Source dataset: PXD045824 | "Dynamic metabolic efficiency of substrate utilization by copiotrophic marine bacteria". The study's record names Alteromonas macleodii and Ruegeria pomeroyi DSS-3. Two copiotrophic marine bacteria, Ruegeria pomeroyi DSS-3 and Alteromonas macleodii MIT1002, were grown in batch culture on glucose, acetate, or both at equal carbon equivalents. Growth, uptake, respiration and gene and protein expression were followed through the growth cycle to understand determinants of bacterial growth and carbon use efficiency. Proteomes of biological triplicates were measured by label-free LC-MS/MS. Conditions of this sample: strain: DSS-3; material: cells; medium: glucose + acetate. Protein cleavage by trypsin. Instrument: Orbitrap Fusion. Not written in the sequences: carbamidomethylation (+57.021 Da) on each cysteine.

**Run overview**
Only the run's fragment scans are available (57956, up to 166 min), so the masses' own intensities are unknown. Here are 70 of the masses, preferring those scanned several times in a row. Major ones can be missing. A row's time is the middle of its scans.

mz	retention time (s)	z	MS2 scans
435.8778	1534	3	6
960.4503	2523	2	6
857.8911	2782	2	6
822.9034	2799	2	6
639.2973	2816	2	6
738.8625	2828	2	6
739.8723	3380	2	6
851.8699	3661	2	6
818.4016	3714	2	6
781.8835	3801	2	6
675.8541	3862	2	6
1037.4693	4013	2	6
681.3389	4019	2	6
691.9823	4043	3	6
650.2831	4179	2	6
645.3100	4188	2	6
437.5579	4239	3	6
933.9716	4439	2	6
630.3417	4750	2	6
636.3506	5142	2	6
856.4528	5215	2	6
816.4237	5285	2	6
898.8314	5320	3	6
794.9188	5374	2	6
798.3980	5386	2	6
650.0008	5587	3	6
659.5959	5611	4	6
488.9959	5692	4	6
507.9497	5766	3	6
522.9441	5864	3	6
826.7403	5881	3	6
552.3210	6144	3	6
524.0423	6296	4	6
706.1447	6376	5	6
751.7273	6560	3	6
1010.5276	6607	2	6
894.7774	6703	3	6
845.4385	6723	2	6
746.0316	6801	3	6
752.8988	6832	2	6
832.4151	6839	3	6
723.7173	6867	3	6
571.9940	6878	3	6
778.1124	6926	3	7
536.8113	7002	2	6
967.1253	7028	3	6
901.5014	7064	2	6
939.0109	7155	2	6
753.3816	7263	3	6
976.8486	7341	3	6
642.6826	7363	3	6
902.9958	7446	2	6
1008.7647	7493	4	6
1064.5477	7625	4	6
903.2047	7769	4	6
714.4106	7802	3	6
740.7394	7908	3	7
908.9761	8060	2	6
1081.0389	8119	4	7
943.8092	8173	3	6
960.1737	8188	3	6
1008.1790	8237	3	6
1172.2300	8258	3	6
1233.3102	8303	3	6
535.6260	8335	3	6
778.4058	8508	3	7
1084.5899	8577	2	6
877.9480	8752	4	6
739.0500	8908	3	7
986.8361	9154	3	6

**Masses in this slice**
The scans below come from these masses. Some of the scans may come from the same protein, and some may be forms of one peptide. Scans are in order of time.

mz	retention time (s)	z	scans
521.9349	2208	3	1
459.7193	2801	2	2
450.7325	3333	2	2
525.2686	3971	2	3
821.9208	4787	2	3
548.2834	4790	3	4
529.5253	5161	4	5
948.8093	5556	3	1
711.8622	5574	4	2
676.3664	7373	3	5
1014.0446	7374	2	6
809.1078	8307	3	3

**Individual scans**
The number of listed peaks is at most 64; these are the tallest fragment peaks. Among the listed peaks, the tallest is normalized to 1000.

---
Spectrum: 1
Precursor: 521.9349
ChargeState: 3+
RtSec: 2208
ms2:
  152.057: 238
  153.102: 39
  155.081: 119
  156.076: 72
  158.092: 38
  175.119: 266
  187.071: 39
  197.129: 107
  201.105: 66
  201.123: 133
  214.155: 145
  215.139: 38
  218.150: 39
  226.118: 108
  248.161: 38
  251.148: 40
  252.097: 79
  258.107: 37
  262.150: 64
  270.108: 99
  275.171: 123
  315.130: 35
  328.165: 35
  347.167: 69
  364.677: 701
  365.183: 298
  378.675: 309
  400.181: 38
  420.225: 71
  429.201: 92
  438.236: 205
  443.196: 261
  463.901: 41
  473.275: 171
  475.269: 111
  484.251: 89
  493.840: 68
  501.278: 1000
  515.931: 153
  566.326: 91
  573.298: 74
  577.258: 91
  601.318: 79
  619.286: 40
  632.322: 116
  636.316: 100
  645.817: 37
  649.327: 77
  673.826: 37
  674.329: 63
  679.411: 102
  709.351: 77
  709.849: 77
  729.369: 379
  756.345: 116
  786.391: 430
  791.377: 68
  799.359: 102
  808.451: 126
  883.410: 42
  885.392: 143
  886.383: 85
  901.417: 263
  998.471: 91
Likeliest peptide: FEREGHEIKYGAK, very strong
Explained peaks: 201.123 -> y2-NH3; 218.150 -> y2; 275.171 -> y3; 378.675 -> b6²⁺; 420.225 -> y4-H2O; 438.236 -> y4; 443.196 -> b7²⁺; 515.931 -> parent-H2O³⁺; 566.326 -> y5; 619.286 -> b5; 636.316 -> b10-H2O²⁺; 673.826 -> b11²⁺; 679.411 -> y6; 709.351 -> b12²⁺; 709.849 -> b12²⁺ 13C; 756.345 -> b6; 808.451 -> y7; 885.392 -> b7; 998.471 -> b8

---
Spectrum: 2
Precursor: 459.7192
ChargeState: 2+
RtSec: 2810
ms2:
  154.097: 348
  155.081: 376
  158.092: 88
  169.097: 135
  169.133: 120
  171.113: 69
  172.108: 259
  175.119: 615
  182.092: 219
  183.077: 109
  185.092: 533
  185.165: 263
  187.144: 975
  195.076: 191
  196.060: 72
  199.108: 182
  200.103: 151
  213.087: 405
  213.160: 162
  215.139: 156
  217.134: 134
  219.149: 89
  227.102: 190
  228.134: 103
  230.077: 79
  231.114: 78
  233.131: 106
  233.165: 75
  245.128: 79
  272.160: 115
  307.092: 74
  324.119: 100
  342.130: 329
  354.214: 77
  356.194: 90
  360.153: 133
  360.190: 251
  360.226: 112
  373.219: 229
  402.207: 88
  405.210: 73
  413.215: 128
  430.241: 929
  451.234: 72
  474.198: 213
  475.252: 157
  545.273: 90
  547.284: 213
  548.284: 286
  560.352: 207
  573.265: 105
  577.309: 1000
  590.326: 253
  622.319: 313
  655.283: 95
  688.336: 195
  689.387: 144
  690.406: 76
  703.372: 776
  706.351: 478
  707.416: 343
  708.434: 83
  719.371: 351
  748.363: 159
Likeliest peptide: DPEFGPTR, very strong
Explained peaks: 158.092 -> y1-NH3; 175.119 -> y1; 185.092 -> a2; 195.076 -> b2-H2O; 213.087 -> b2; 324.119 -> b3-H2O; 342.130 -> b3; 356.194 -> y3-NH3; 373.219 -> y3; 402.207 -> y7²⁺; 413.215 -> y4-NH3; 430.241 -> y4; 577.309 -> y5; 688.336 -> y6-H2O; 706.351 -> y6
Likely interfering peptide: QAPFDNVK, 2+, precursor 459.74. Ions: 200.103 -> b2; 360.226 -> y3; 475.252 -> y4; 622.319 -> y5; 719.371 -> y6

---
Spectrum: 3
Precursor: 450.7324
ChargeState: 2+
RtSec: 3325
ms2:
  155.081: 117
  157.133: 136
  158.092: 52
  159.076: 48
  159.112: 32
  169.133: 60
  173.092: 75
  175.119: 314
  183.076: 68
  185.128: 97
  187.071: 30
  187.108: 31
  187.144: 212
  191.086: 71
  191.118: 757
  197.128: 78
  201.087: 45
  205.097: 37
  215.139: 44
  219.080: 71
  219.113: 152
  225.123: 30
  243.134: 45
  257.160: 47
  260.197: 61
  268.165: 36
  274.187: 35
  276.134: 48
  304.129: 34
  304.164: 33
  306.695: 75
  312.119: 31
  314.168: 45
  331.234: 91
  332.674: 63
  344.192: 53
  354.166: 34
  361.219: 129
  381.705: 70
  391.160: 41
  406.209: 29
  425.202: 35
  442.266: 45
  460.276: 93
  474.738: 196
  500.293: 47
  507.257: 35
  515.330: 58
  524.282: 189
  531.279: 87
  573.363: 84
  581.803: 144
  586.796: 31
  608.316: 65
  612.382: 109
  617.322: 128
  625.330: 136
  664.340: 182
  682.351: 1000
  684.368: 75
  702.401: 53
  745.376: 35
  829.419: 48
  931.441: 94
Likeliest peptide: AFGTYSVR, very strong
Explained peaks: 158.092 -> y1-NH3; 159.076 -> internal GT; 159.112 -> internal SV-CO; 175.119 -> y1; 187.108 -> internal SV; 191.118 -> a2; 205.097 -> internal FG; 219.113 -> b2; 257.160 -> y2-NH3; 274.187 -> y2; 276.134 -> b3; 304.164 -> y5-H2O²⁺; 332.674 -> y6-H2O²⁺; 344.192 -> y3-NH3; 361.219 -> y3; 406.209 -> y7-H2O²⁺; 507.257 -> y4-NH3; 524.282 -> y4; 625.330 -> y5; 664.340 -> y6-H2O; 682.351 -> y6; 829.419 -> y7

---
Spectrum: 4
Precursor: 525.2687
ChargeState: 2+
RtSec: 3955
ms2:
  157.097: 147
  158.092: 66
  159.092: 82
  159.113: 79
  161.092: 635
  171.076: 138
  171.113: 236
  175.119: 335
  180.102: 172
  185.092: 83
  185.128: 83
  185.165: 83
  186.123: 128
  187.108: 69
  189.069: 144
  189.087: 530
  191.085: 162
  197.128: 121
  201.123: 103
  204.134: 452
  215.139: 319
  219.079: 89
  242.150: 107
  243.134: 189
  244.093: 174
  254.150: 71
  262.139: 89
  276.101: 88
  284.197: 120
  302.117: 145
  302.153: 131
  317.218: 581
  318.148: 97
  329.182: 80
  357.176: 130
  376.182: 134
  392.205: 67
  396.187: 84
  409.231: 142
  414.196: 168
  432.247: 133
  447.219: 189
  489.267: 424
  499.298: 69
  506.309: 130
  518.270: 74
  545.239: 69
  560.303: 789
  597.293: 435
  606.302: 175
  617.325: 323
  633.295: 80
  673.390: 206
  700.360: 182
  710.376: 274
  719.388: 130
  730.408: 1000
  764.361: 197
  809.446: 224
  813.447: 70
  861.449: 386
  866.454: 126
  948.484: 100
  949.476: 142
Likeliest peptide: TSMGLAGDLGK, very strong
Explained peaks: 161.092 -> a2; 171.076 -> b2-H2O; 171.113 -> internal GL; 185.128 -> internal LA; 186.123 -> y2-H2O; 187.108 -> y2-NH3; 189.069 -> internal MG; 189.087 -> b2; 191.085 -> internal SM-CO; 204.134 -> y2; 219.079 -> internal SM; 242.150 -> internal GLA; 244.093 -> internal AGD; 276.101 -> internal SMG; 302.117 -> b3-H2O; 302.153 -> internal MGL; 317.218 -> y3; 357.176 -> internal LAGD; 432.247 -> y4; 489.267 -> y5; 560.303 -> y6; 673.390 -> y7; 730.408 -> y8; 861.449 -> y9; 948.484 -> y10

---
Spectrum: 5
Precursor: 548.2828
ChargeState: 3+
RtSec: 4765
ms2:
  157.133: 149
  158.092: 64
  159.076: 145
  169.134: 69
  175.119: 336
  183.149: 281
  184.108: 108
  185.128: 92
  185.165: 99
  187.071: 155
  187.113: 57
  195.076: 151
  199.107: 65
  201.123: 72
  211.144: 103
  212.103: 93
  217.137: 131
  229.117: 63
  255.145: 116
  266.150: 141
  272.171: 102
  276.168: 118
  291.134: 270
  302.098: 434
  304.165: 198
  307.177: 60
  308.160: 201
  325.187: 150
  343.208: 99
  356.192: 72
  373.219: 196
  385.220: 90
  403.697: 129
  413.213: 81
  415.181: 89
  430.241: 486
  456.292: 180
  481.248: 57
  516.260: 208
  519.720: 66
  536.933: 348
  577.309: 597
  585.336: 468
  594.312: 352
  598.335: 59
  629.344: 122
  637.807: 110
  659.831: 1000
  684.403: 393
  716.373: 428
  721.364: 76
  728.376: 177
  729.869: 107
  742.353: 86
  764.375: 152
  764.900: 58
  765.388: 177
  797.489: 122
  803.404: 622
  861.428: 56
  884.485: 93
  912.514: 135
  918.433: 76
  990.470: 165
Relative to scan 2, this peptide measures about 724.40 Da heavier. The peaks in common include that scan's y1, y3, y4 and y5.
Likeliest peptide: NPIMLRDPEFGPTR, very strong
Explained peaks: 158.092 -> y1-NH3; 175.119 -> y1; 183.149 -> internal PI-CO; 184.108 -> a2; 187.113 -> y3²⁺; 195.076 -> b2-NH3; 199.107 -> internal PT; 211.144 -> internal PI; 212.103 -> b2; 276.168 -> y2; 307.177 -> b3-H2O; 308.160 -> b3-NH3; 325.187 -> b3; 356.192 -> y3-NH3; 373.219 -> y3; 385.220 -> internal LRD; 413.213 -> y4-NH3; 430.241 -> y4; 516.260 -> internal MLRD; 577.309 -> y5; 594.312 -> y10²⁺; 659.831 -> y11²⁺; 716.373 -> y12²⁺; 764.900 -> y13²⁺; 803.404 -> y7; 918.433 -> y8

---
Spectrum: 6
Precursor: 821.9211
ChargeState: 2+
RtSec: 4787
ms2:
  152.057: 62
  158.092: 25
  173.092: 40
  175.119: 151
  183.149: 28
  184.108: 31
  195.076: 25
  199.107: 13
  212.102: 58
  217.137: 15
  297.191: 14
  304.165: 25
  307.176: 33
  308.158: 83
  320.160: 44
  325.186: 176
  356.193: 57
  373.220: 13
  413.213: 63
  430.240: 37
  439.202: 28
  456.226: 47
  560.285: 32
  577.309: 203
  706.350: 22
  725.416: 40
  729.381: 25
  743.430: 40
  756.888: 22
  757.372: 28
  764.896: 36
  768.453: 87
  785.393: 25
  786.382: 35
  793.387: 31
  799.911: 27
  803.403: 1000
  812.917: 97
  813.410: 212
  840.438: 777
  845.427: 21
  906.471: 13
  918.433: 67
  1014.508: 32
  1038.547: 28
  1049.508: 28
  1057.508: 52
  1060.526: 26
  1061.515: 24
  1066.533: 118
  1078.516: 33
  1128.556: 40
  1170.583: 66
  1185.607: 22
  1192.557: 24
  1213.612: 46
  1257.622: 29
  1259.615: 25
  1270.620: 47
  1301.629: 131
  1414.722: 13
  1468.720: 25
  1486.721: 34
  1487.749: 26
Same neutral mass as scan 5, at another charge and at about the same time. Shared peaks include scan 5's b3, y1, y3, y4, y5, y7, y8 and y13²⁺.
Likeliest peptide: NPIMLRDPEFGPTR, very strong
Explained peaks: 158.092 -> y1-NH3; 175.119 -> y1; 184.108 -> a2; 195.076 -> b2-NH3; 199.107 -> internal PT; 212.102 -> b2; 297.191 -> a3; 307.176 -> b3-H2O; 308.158 -> b3-NH3; 325.186 -> b3; 356.193 -> y3-NH3; 373.220 -> y3; 413.213 -> y4-NH3; 430.240 -> y4; 439.202 -> b4-NH3; 456.226 -> b4; 560.285 -> y5-NH3; 577.309 -> y5; 706.350 -> y6; 725.416 -> b6; 764.896 -> y13²⁺; 785.393 -> y7-H2O; 786.382 -> y7-NH3; 803.403 -> y7; 812.917 -> parent-H2O²⁺; 813.410 -> parent-NH3²⁺; 840.438 -> b7; 918.433 -> y8; 1049.508 -> b9-NH3; 1057.508 -> y9-NH3; 1066.533 -> b9; 1170.583 -> y10-NH3; 1270.620 -> b11; 1301.629 -> y11-NH3; 1414.722 -> y12-NH3; 1468.720 -> b13

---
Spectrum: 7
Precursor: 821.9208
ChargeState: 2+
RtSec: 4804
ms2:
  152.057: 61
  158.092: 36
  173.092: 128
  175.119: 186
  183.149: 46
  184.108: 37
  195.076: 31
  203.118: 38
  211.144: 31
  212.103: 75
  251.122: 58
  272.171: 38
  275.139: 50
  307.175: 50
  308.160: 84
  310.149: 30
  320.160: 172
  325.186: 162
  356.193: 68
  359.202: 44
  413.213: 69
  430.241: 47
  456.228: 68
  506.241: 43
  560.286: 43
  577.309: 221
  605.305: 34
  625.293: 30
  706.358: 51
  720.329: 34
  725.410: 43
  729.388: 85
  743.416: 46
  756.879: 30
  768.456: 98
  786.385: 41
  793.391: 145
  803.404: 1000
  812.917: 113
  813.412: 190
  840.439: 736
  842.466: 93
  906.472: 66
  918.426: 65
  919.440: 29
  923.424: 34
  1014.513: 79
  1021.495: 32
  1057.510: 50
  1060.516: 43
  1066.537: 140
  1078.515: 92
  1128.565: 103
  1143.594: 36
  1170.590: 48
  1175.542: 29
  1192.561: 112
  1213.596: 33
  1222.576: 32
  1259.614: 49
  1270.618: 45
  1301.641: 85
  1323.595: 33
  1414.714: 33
Same neutral mass as scan 5, in a different charge state. Recurring here: scan 5's b2, b3, y1, y4, y5, y7 and y8.
Likeliest peptide: NPIMLRDPEFGPTR, very strong
Explained peaks: 158.092 -> y1-NH3; 175.119 -> y1; 183.149 -> internal PI-CO; 184.108 -> a2; 195.076 -> b2-NH3; 211.144 -> internal PI; 212.103 -> b2; 307.175 -> b3-H2O; 308.160 -> b3-NH3; 325.186 -> b3; 356.193 -> y3-NH3; 413.213 -> y4-NH3; 430.241 -> y4; 456.228 -> b4; 560.286 -> y5-NH3; 577.309 -> y5; 706.358 -> y6; 725.410 -> b6; 786.385 -> y7-NH3; 803.404 -> y7; 812.917 -> parent-H2O²⁺; 813.412 -> parent-NH3²⁺; 840.439 -> b7; 918.426 -> y8; 1057.510 -> y9-NH3; 1066.537 -> b9; 1170.590 -> y10-NH3; 1213.596 -> b10; 1270.618 -> b11; 1301.641 -> y11-NH3; 1414.714 -> y12-NH3

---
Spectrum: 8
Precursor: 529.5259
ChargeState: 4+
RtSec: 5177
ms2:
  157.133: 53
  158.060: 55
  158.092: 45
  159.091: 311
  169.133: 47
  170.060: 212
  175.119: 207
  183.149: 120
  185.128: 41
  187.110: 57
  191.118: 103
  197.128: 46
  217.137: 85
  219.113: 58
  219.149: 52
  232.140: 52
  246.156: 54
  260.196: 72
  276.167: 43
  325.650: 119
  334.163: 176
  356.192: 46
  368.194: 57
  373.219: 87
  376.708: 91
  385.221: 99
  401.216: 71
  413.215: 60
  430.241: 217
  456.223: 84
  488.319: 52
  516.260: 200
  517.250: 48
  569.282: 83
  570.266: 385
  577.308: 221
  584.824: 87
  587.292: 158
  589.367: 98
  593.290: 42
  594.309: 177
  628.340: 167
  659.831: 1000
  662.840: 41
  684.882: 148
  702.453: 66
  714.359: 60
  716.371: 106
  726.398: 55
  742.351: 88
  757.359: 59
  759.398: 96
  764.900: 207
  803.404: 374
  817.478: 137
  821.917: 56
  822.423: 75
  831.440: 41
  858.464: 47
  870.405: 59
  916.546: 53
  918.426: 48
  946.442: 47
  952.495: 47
Relative to scan 6, this peptide measures about 472.25 Da heavier. The peaks in common include that scan's y1, y3, y4, y5, y7, y8 and y13²⁺.
Likeliest peptide: WGTKNPIMLRDPEFGPTR, very strong
Explained peaks: 158.092 -> y1-NH3; 159.091 -> imm. W; 175.119 -> y1; 187.110 -> y3²⁺; 276.167 -> y2; 334.163 -> b6-NH3²⁺; 356.192 -> y3-NH3; 373.219 -> y3; 385.221 -> internal LRD; 401.216 -> internal GTKN; 413.215 -> y4-NH3; 430.241 -> y4; 456.223 -> b4-NH3; 516.260 -> internal MLRD; 569.282 -> b5-H2O; 570.266 -> b5-NH3; 577.308 -> y5; 587.292 -> b5; 594.309 -> y10²⁺; 659.831 -> y11²⁺; 716.371 -> y12²⁺; 726.398 -> internal PIMLRD; 764.900 -> y13²⁺; 803.404 -> y7; 821.917 -> y14²⁺; 822.423 -> y14²⁺ 13C; 918.426 -> y8

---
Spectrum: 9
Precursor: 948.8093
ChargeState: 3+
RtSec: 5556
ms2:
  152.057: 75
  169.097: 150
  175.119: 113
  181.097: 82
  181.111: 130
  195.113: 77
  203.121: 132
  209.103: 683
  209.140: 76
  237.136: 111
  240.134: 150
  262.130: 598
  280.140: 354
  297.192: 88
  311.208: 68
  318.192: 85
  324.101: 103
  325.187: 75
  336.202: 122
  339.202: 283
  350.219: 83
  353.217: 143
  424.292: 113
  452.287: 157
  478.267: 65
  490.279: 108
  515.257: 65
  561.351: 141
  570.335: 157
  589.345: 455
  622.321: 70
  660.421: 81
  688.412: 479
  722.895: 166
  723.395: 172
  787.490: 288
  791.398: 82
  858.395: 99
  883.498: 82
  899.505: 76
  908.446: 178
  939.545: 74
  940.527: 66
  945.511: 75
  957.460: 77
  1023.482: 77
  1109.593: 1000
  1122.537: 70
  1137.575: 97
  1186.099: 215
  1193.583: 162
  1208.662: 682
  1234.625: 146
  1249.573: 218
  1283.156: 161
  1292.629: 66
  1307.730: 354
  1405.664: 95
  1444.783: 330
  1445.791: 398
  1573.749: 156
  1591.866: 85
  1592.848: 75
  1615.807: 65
Likeliest peptide: HAAPPPPPVEHVWHVAVDGQTSGPFSK, very strong
Explained peaks: 181.111 -> a2; 209.103 -> b2; 240.134 -> internal AAP; 262.130 -> b3-H2O; 280.140 -> b3; 478.267 -> y4; 622.321 -> y6; 908.446 -> y9; 1023.482 -> y10; 1122.537 -> y11; 1137.575 -> y21²⁺; 1186.099 -> y22²⁺; 1193.583 -> y12; 1234.625 -> y23²⁺; 1283.156 -> y24²⁺; 1292.629 -> y13; 1615.807 -> y15
Likely interfering peptide: VPAAIHVVPEALEGGPIAR, 2+, precursor 948.54. Ions: 175.119 -> y1; 339.202 -> b4; 452.287 -> b5; 570.335 -> y6; 589.345 -> b6; 688.412 -> b7; 787.490 -> b8; 883.498 -> y9; 1109.593 -> y11; 1208.662 -> y12; 1307.730 -> y13

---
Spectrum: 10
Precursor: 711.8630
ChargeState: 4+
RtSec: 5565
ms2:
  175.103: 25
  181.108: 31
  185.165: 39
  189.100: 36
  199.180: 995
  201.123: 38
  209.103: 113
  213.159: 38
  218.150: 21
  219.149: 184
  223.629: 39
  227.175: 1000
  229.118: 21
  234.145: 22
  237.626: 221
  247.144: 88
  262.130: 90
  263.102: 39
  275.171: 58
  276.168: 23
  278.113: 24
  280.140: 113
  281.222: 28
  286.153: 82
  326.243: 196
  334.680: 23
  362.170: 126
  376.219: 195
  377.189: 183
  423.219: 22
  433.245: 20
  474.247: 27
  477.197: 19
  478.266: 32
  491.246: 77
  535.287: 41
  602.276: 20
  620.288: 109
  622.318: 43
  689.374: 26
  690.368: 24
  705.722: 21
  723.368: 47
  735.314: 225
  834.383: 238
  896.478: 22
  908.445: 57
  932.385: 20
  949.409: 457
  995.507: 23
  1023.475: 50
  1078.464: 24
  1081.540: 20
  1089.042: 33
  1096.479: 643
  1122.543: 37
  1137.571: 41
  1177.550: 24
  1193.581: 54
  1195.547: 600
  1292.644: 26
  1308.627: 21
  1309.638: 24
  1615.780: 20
Same neutral mass as scan 9, at another charge and at about the same time. Recurring here: scan 9's y6, y9, y10, y11, y12, y13, y15 and y21²⁺.
Likeliest peptide: HAAPPPPPVEHVWHVAVDGQTSGPFSK, very strong
Explained peaks: 181.108 -> a2; 189.100 -> b4²⁺; 209.103 -> b2; 234.145 -> y2; 237.626 -> b5²⁺; 262.130 -> b3-H2O; 280.140 -> b3; 286.153 -> b6²⁺; 334.680 -> b7²⁺; 377.189 -> b4; 474.247 -> b5; 478.266 -> y4; 535.287 -> y5; 622.318 -> y6; 723.368 -> y7; 908.445 -> y9; 1023.475 -> y10; 1089.042 -> y20²⁺; 1122.543 -> y11; 1137.571 -> y21²⁺; 1193.581 -> y12; 1292.644 -> y13; 1615.780 -> y15

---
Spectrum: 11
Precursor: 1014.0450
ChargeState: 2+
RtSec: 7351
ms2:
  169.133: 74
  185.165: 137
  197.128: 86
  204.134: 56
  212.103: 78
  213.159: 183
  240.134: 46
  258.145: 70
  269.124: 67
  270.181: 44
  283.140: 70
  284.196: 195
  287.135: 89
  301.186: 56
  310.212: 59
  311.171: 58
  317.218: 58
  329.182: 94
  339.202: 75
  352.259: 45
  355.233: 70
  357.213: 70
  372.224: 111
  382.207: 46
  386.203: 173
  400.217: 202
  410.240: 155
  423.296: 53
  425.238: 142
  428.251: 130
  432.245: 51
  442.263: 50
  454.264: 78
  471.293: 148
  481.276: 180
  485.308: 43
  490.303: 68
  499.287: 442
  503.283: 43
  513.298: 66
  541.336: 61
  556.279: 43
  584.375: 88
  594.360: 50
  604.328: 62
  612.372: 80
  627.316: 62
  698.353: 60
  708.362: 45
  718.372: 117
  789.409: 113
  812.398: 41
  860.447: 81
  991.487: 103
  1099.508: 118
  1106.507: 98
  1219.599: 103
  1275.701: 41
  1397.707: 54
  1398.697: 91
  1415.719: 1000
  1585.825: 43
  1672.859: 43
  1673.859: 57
Likeliest peptide: VIAASGIPVLDMAANTADLGK, very strong
Explained peaks: 169.133 -> internal PV-CO; 185.165 -> a2; 197.128 -> internal PV; 204.134 -> y2; 213.159 -> b2; 240.134 -> internal SGI-H2O; 258.145 -> internal SGI; 269.124 -> internal ANT-H2O; 284.196 -> b3; 287.135 -> internal ANT; 310.212 -> internal IPV; 317.218 -> y3; 329.182 -> internal ASGI; 355.233 -> b4; 423.296 -> internal IPVL; 425.238 -> internal PVLD; 432.245 -> y4; 442.263 -> b5; 471.293 -> a6; 481.276 -> b6-H2O; 499.287 -> b6; 503.283 -> y5; 556.279 -> internal PVLDM; 584.375 -> a7; 594.360 -> b7-H2O; 604.328 -> y6; 612.372 -> b7; 627.316 -> internal PVLDMA; 708.362 -> y14²⁺; 718.372 -> y7; 789.409 -> y8; 860.447 -> y9; 991.487 -> y10; 1106.507 -> y11; 1219.599 -> y12; 1397.707 -> y14-H2O; 1398.697 -> y14-NH3; 1415.719 -> y14; 1585.825 -> y16; 1672.859 -> y17; 1673.859 -> y17 13C

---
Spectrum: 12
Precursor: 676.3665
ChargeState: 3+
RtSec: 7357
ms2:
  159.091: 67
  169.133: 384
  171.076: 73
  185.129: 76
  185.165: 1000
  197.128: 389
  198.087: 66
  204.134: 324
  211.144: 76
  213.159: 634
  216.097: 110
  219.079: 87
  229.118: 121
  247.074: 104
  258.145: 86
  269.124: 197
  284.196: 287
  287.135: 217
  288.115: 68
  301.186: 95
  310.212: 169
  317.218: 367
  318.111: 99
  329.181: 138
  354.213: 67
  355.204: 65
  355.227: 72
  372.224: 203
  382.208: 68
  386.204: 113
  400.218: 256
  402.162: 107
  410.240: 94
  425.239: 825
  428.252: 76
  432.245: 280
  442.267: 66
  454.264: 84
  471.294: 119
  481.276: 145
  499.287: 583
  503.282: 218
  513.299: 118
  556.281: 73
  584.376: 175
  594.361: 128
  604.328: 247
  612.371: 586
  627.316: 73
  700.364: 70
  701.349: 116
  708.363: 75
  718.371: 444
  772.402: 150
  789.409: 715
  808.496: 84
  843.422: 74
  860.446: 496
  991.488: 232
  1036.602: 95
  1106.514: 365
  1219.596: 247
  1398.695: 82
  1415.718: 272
The same neutral mass as scan 11, at another charge and at about the same time. The peaks in common include that scan's y7, y8, y9, y10, y11, y12, y14 and y14²⁺.
Likeliest peptide: VIAASGIPVLDMAANTADLGK, very strong
Explained peaks: 169.133 -> internal PV-CO; 185.129 -> internal IA; 185.165 -> a2; 197.128 -> internal PV; 198.087 -> internal NT-H2O; 204.134 -> y2; 211.144 -> internal IP; 213.159 -> b2; 216.097 -> internal NT; 219.079 -> internal DM-CO; 229.118 -> internal LD; 247.074 -> internal DM; 258.145 -> internal SGI; 269.124 -> internal ANT-H2O; 284.196 -> b3; 287.135 -> internal ANT; 310.212 -> internal IPV; 317.218 -> y3; 318.111 -> internal DMA; 329.181 -> internal ASGI; 386.204 -> y8-H2O²⁺; 402.162 -> internal NTAD; 425.239 -> internal PVLD; 432.245 -> y4; 442.267 -> b5; 471.294 -> a6; 481.276 -> b6-H2O; 499.287 -> b6; 503.282 -> y5; 556.281 -> internal PVLDM; 584.376 -> a7; 594.361 -> b7-H2O; 604.328 -> y6; 612.371 -> b7; 627.316 -> internal PVLDMA; 700.364 -> y7-H2O; 701.349 -> y7-NH3; 708.363 -> y14²⁺; 718.371 -> y7; 789.409 -> y8; 808.496 -> b9; 843.422 -> y9-NH3; 860.446 -> y9; 991.488 -> y10; 1036.602 -> b11; 1106.514 -> y11; 1219.596 -> y12; 1398.695 -> y14-NH3; 1415.718 -> y14

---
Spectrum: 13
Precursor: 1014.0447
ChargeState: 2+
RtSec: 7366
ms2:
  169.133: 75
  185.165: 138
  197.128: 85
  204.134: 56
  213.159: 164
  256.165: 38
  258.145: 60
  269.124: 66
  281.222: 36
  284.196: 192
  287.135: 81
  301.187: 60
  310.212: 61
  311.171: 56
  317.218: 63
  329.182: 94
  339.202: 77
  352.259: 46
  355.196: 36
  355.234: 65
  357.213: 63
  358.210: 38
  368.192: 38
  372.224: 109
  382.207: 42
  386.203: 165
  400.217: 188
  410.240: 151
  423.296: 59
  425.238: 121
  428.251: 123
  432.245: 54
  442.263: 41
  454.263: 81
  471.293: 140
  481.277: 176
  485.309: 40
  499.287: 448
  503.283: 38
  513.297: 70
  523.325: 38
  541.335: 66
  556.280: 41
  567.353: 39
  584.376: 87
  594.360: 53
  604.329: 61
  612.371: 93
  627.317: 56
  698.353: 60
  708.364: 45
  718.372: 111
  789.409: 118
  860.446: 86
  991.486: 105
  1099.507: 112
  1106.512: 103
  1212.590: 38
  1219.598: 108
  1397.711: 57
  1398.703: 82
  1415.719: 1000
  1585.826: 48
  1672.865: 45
Same precursor as scan 11 and at about the same time. The peaks in common include scan 11's y9, y10, y11, y12, y14, y14²⁺, y16 and y17.
Likeliest peptide: VIAASGIPVLDMAANTADLGK, very strong
Explained peaks: 169.133 -> internal PV-CO; 185.165 -> a2; 197.128 -> internal PV; 204.134 -> y2; 213.159 -> b2; 256.165 -> internal IAA; 258.145 -> internal SGI; 269.124 -> internal ANT-H2O; 284.196 -> b3; 287.135 -> internal ANT; 310.212 -> internal IPV; 317.218 -> y3; 329.182 -> internal ASGI; 355.196 -> internal SGIP; 355.234 -> b4; 423.296 -> internal IPVL; 425.238 -> internal PVLD; 432.245 -> y4; 442.263 -> b5; 471.293 -> a6; 481.277 -> b6-H2O; 499.287 -> b6; 503.283 -> y5; 556.280 -> internal PVLDM; 584.376 -> a7; 594.360 -> b7-H2O; 604.329 -> y6; 612.371 -> b7; 627.317 -> internal PVLDMA; 708.364 -> y14²⁺; 718.372 -> y7; 789.409 -> y8; 860.446 -> y9; 991.486 -> y10; 1106.512 -> y11; 1219.598 -> y12; 1397.711 -> y14-H2O; 1398.703 -> y14-NH3; 1415.719 -> y14; 1585.826 -> y16; 1672.865 -> y17

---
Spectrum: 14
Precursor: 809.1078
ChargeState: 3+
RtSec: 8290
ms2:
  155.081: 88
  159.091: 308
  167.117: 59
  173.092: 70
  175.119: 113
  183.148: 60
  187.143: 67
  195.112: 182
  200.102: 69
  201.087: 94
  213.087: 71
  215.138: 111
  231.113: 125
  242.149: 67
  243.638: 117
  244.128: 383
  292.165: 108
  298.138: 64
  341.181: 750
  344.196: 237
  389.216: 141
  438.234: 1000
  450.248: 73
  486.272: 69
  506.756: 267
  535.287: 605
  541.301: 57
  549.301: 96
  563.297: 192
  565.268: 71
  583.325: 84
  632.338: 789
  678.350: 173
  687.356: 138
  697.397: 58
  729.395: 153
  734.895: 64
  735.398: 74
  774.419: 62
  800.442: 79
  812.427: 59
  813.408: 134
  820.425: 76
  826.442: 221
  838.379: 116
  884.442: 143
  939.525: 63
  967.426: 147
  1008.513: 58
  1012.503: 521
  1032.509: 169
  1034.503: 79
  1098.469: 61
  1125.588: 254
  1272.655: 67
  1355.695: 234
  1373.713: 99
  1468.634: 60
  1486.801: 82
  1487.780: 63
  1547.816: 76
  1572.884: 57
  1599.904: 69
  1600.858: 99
Likeliest peptide: AEDVRELAQLFTILPPPPPPPGA, very strong
Explained peaks: 155.081 -> internal PG; 167.117 -> internal PP-CO; 173.092 -> a2; 187.143 -> internal TI-CO; 195.112 -> internal PP; 200.102 -> internal AQ; 201.087 -> b2; 215.138 -> internal TI; 242.149 -> internal QL; 244.128 -> y3; 292.165 -> internal PPP; 341.181 -> y4; 389.216 -> internal QLF; 438.234 -> y5; 486.272 -> internal PPPPP; 506.756 -> b9²⁺; 535.287 -> y6; 563.297 -> b10²⁺; 583.325 -> internal PPPPPP; 632.338 -> y7; 678.350 -> b12-H2O²⁺; 687.356 -> b12²⁺; 729.395 -> y8; 734.895 -> b13-H2O²⁺; 735.398 -> b13-H2O²⁺ 13C; 800.442 -> b14²⁺; 813.408 -> b7; 826.442 -> y9; 884.442 -> b8; 939.525 -> y10; 1012.503 -> b9; 1125.588 -> b10; 1272.655 -> b11; 1355.695 -> b12-H2O; 1373.713 -> b12; 1486.801 -> b13

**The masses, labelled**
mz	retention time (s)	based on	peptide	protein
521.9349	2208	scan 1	FEREGHEIKYGAK	Antifreeze protein, type I (Q5LP62)
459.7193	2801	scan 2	DPEFGPTR	Antifreeze protein, type I (Q5LP62)
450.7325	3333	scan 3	AFGTYSVR	Antifreeze protein, type I (Q5LP62)
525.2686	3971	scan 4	TSMGLAGDLGK	Antifreeze protein, type I (Q5LP62)
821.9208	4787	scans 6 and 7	NPIMLRDPEFGPTR	Antifreeze protein, type I (Q5LP62)
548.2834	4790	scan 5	NPIMLRDPEFGPTR	Antifreeze protein, type I (Q5LP62)
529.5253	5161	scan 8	WGTKNPIMLRDPEFGPTR	Antifreeze protein, type I (Q5LP62)
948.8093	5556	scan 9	HAAPPPPPVEHVWHVAVDGQTSGPFSK	Antifreeze protein, type I (Q5LP62)
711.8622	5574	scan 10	HAAPPPPPVEHVWHVAVDGQTSGPFSK	Antifreeze protein, type I (Q5LP62)
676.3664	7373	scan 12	VIAASGIPVLDMAANTADLGK	Antifreeze protein, type I (Q5LP62)
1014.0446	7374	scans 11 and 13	VIAASGIPVLDMAANTADLGK	Antifreeze protein, type I (Q5LP62)
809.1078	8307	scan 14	AEDVRELAQLFTILPPPPPPPGA	Antifreeze protein, type I (Q5LP62)

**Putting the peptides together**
- Scans 1, 2, 3, 4, 5, 6, 7, 8, 9, 10, 11, 12, 13 and 14: 9 peptides of Antifreeze protein, type I (SPO2988, Q5LP62). These scans cover residues 29-41, 108-125, 128-135, 173-193, 232-242, 294-320 and 349-371 of its 371 residues.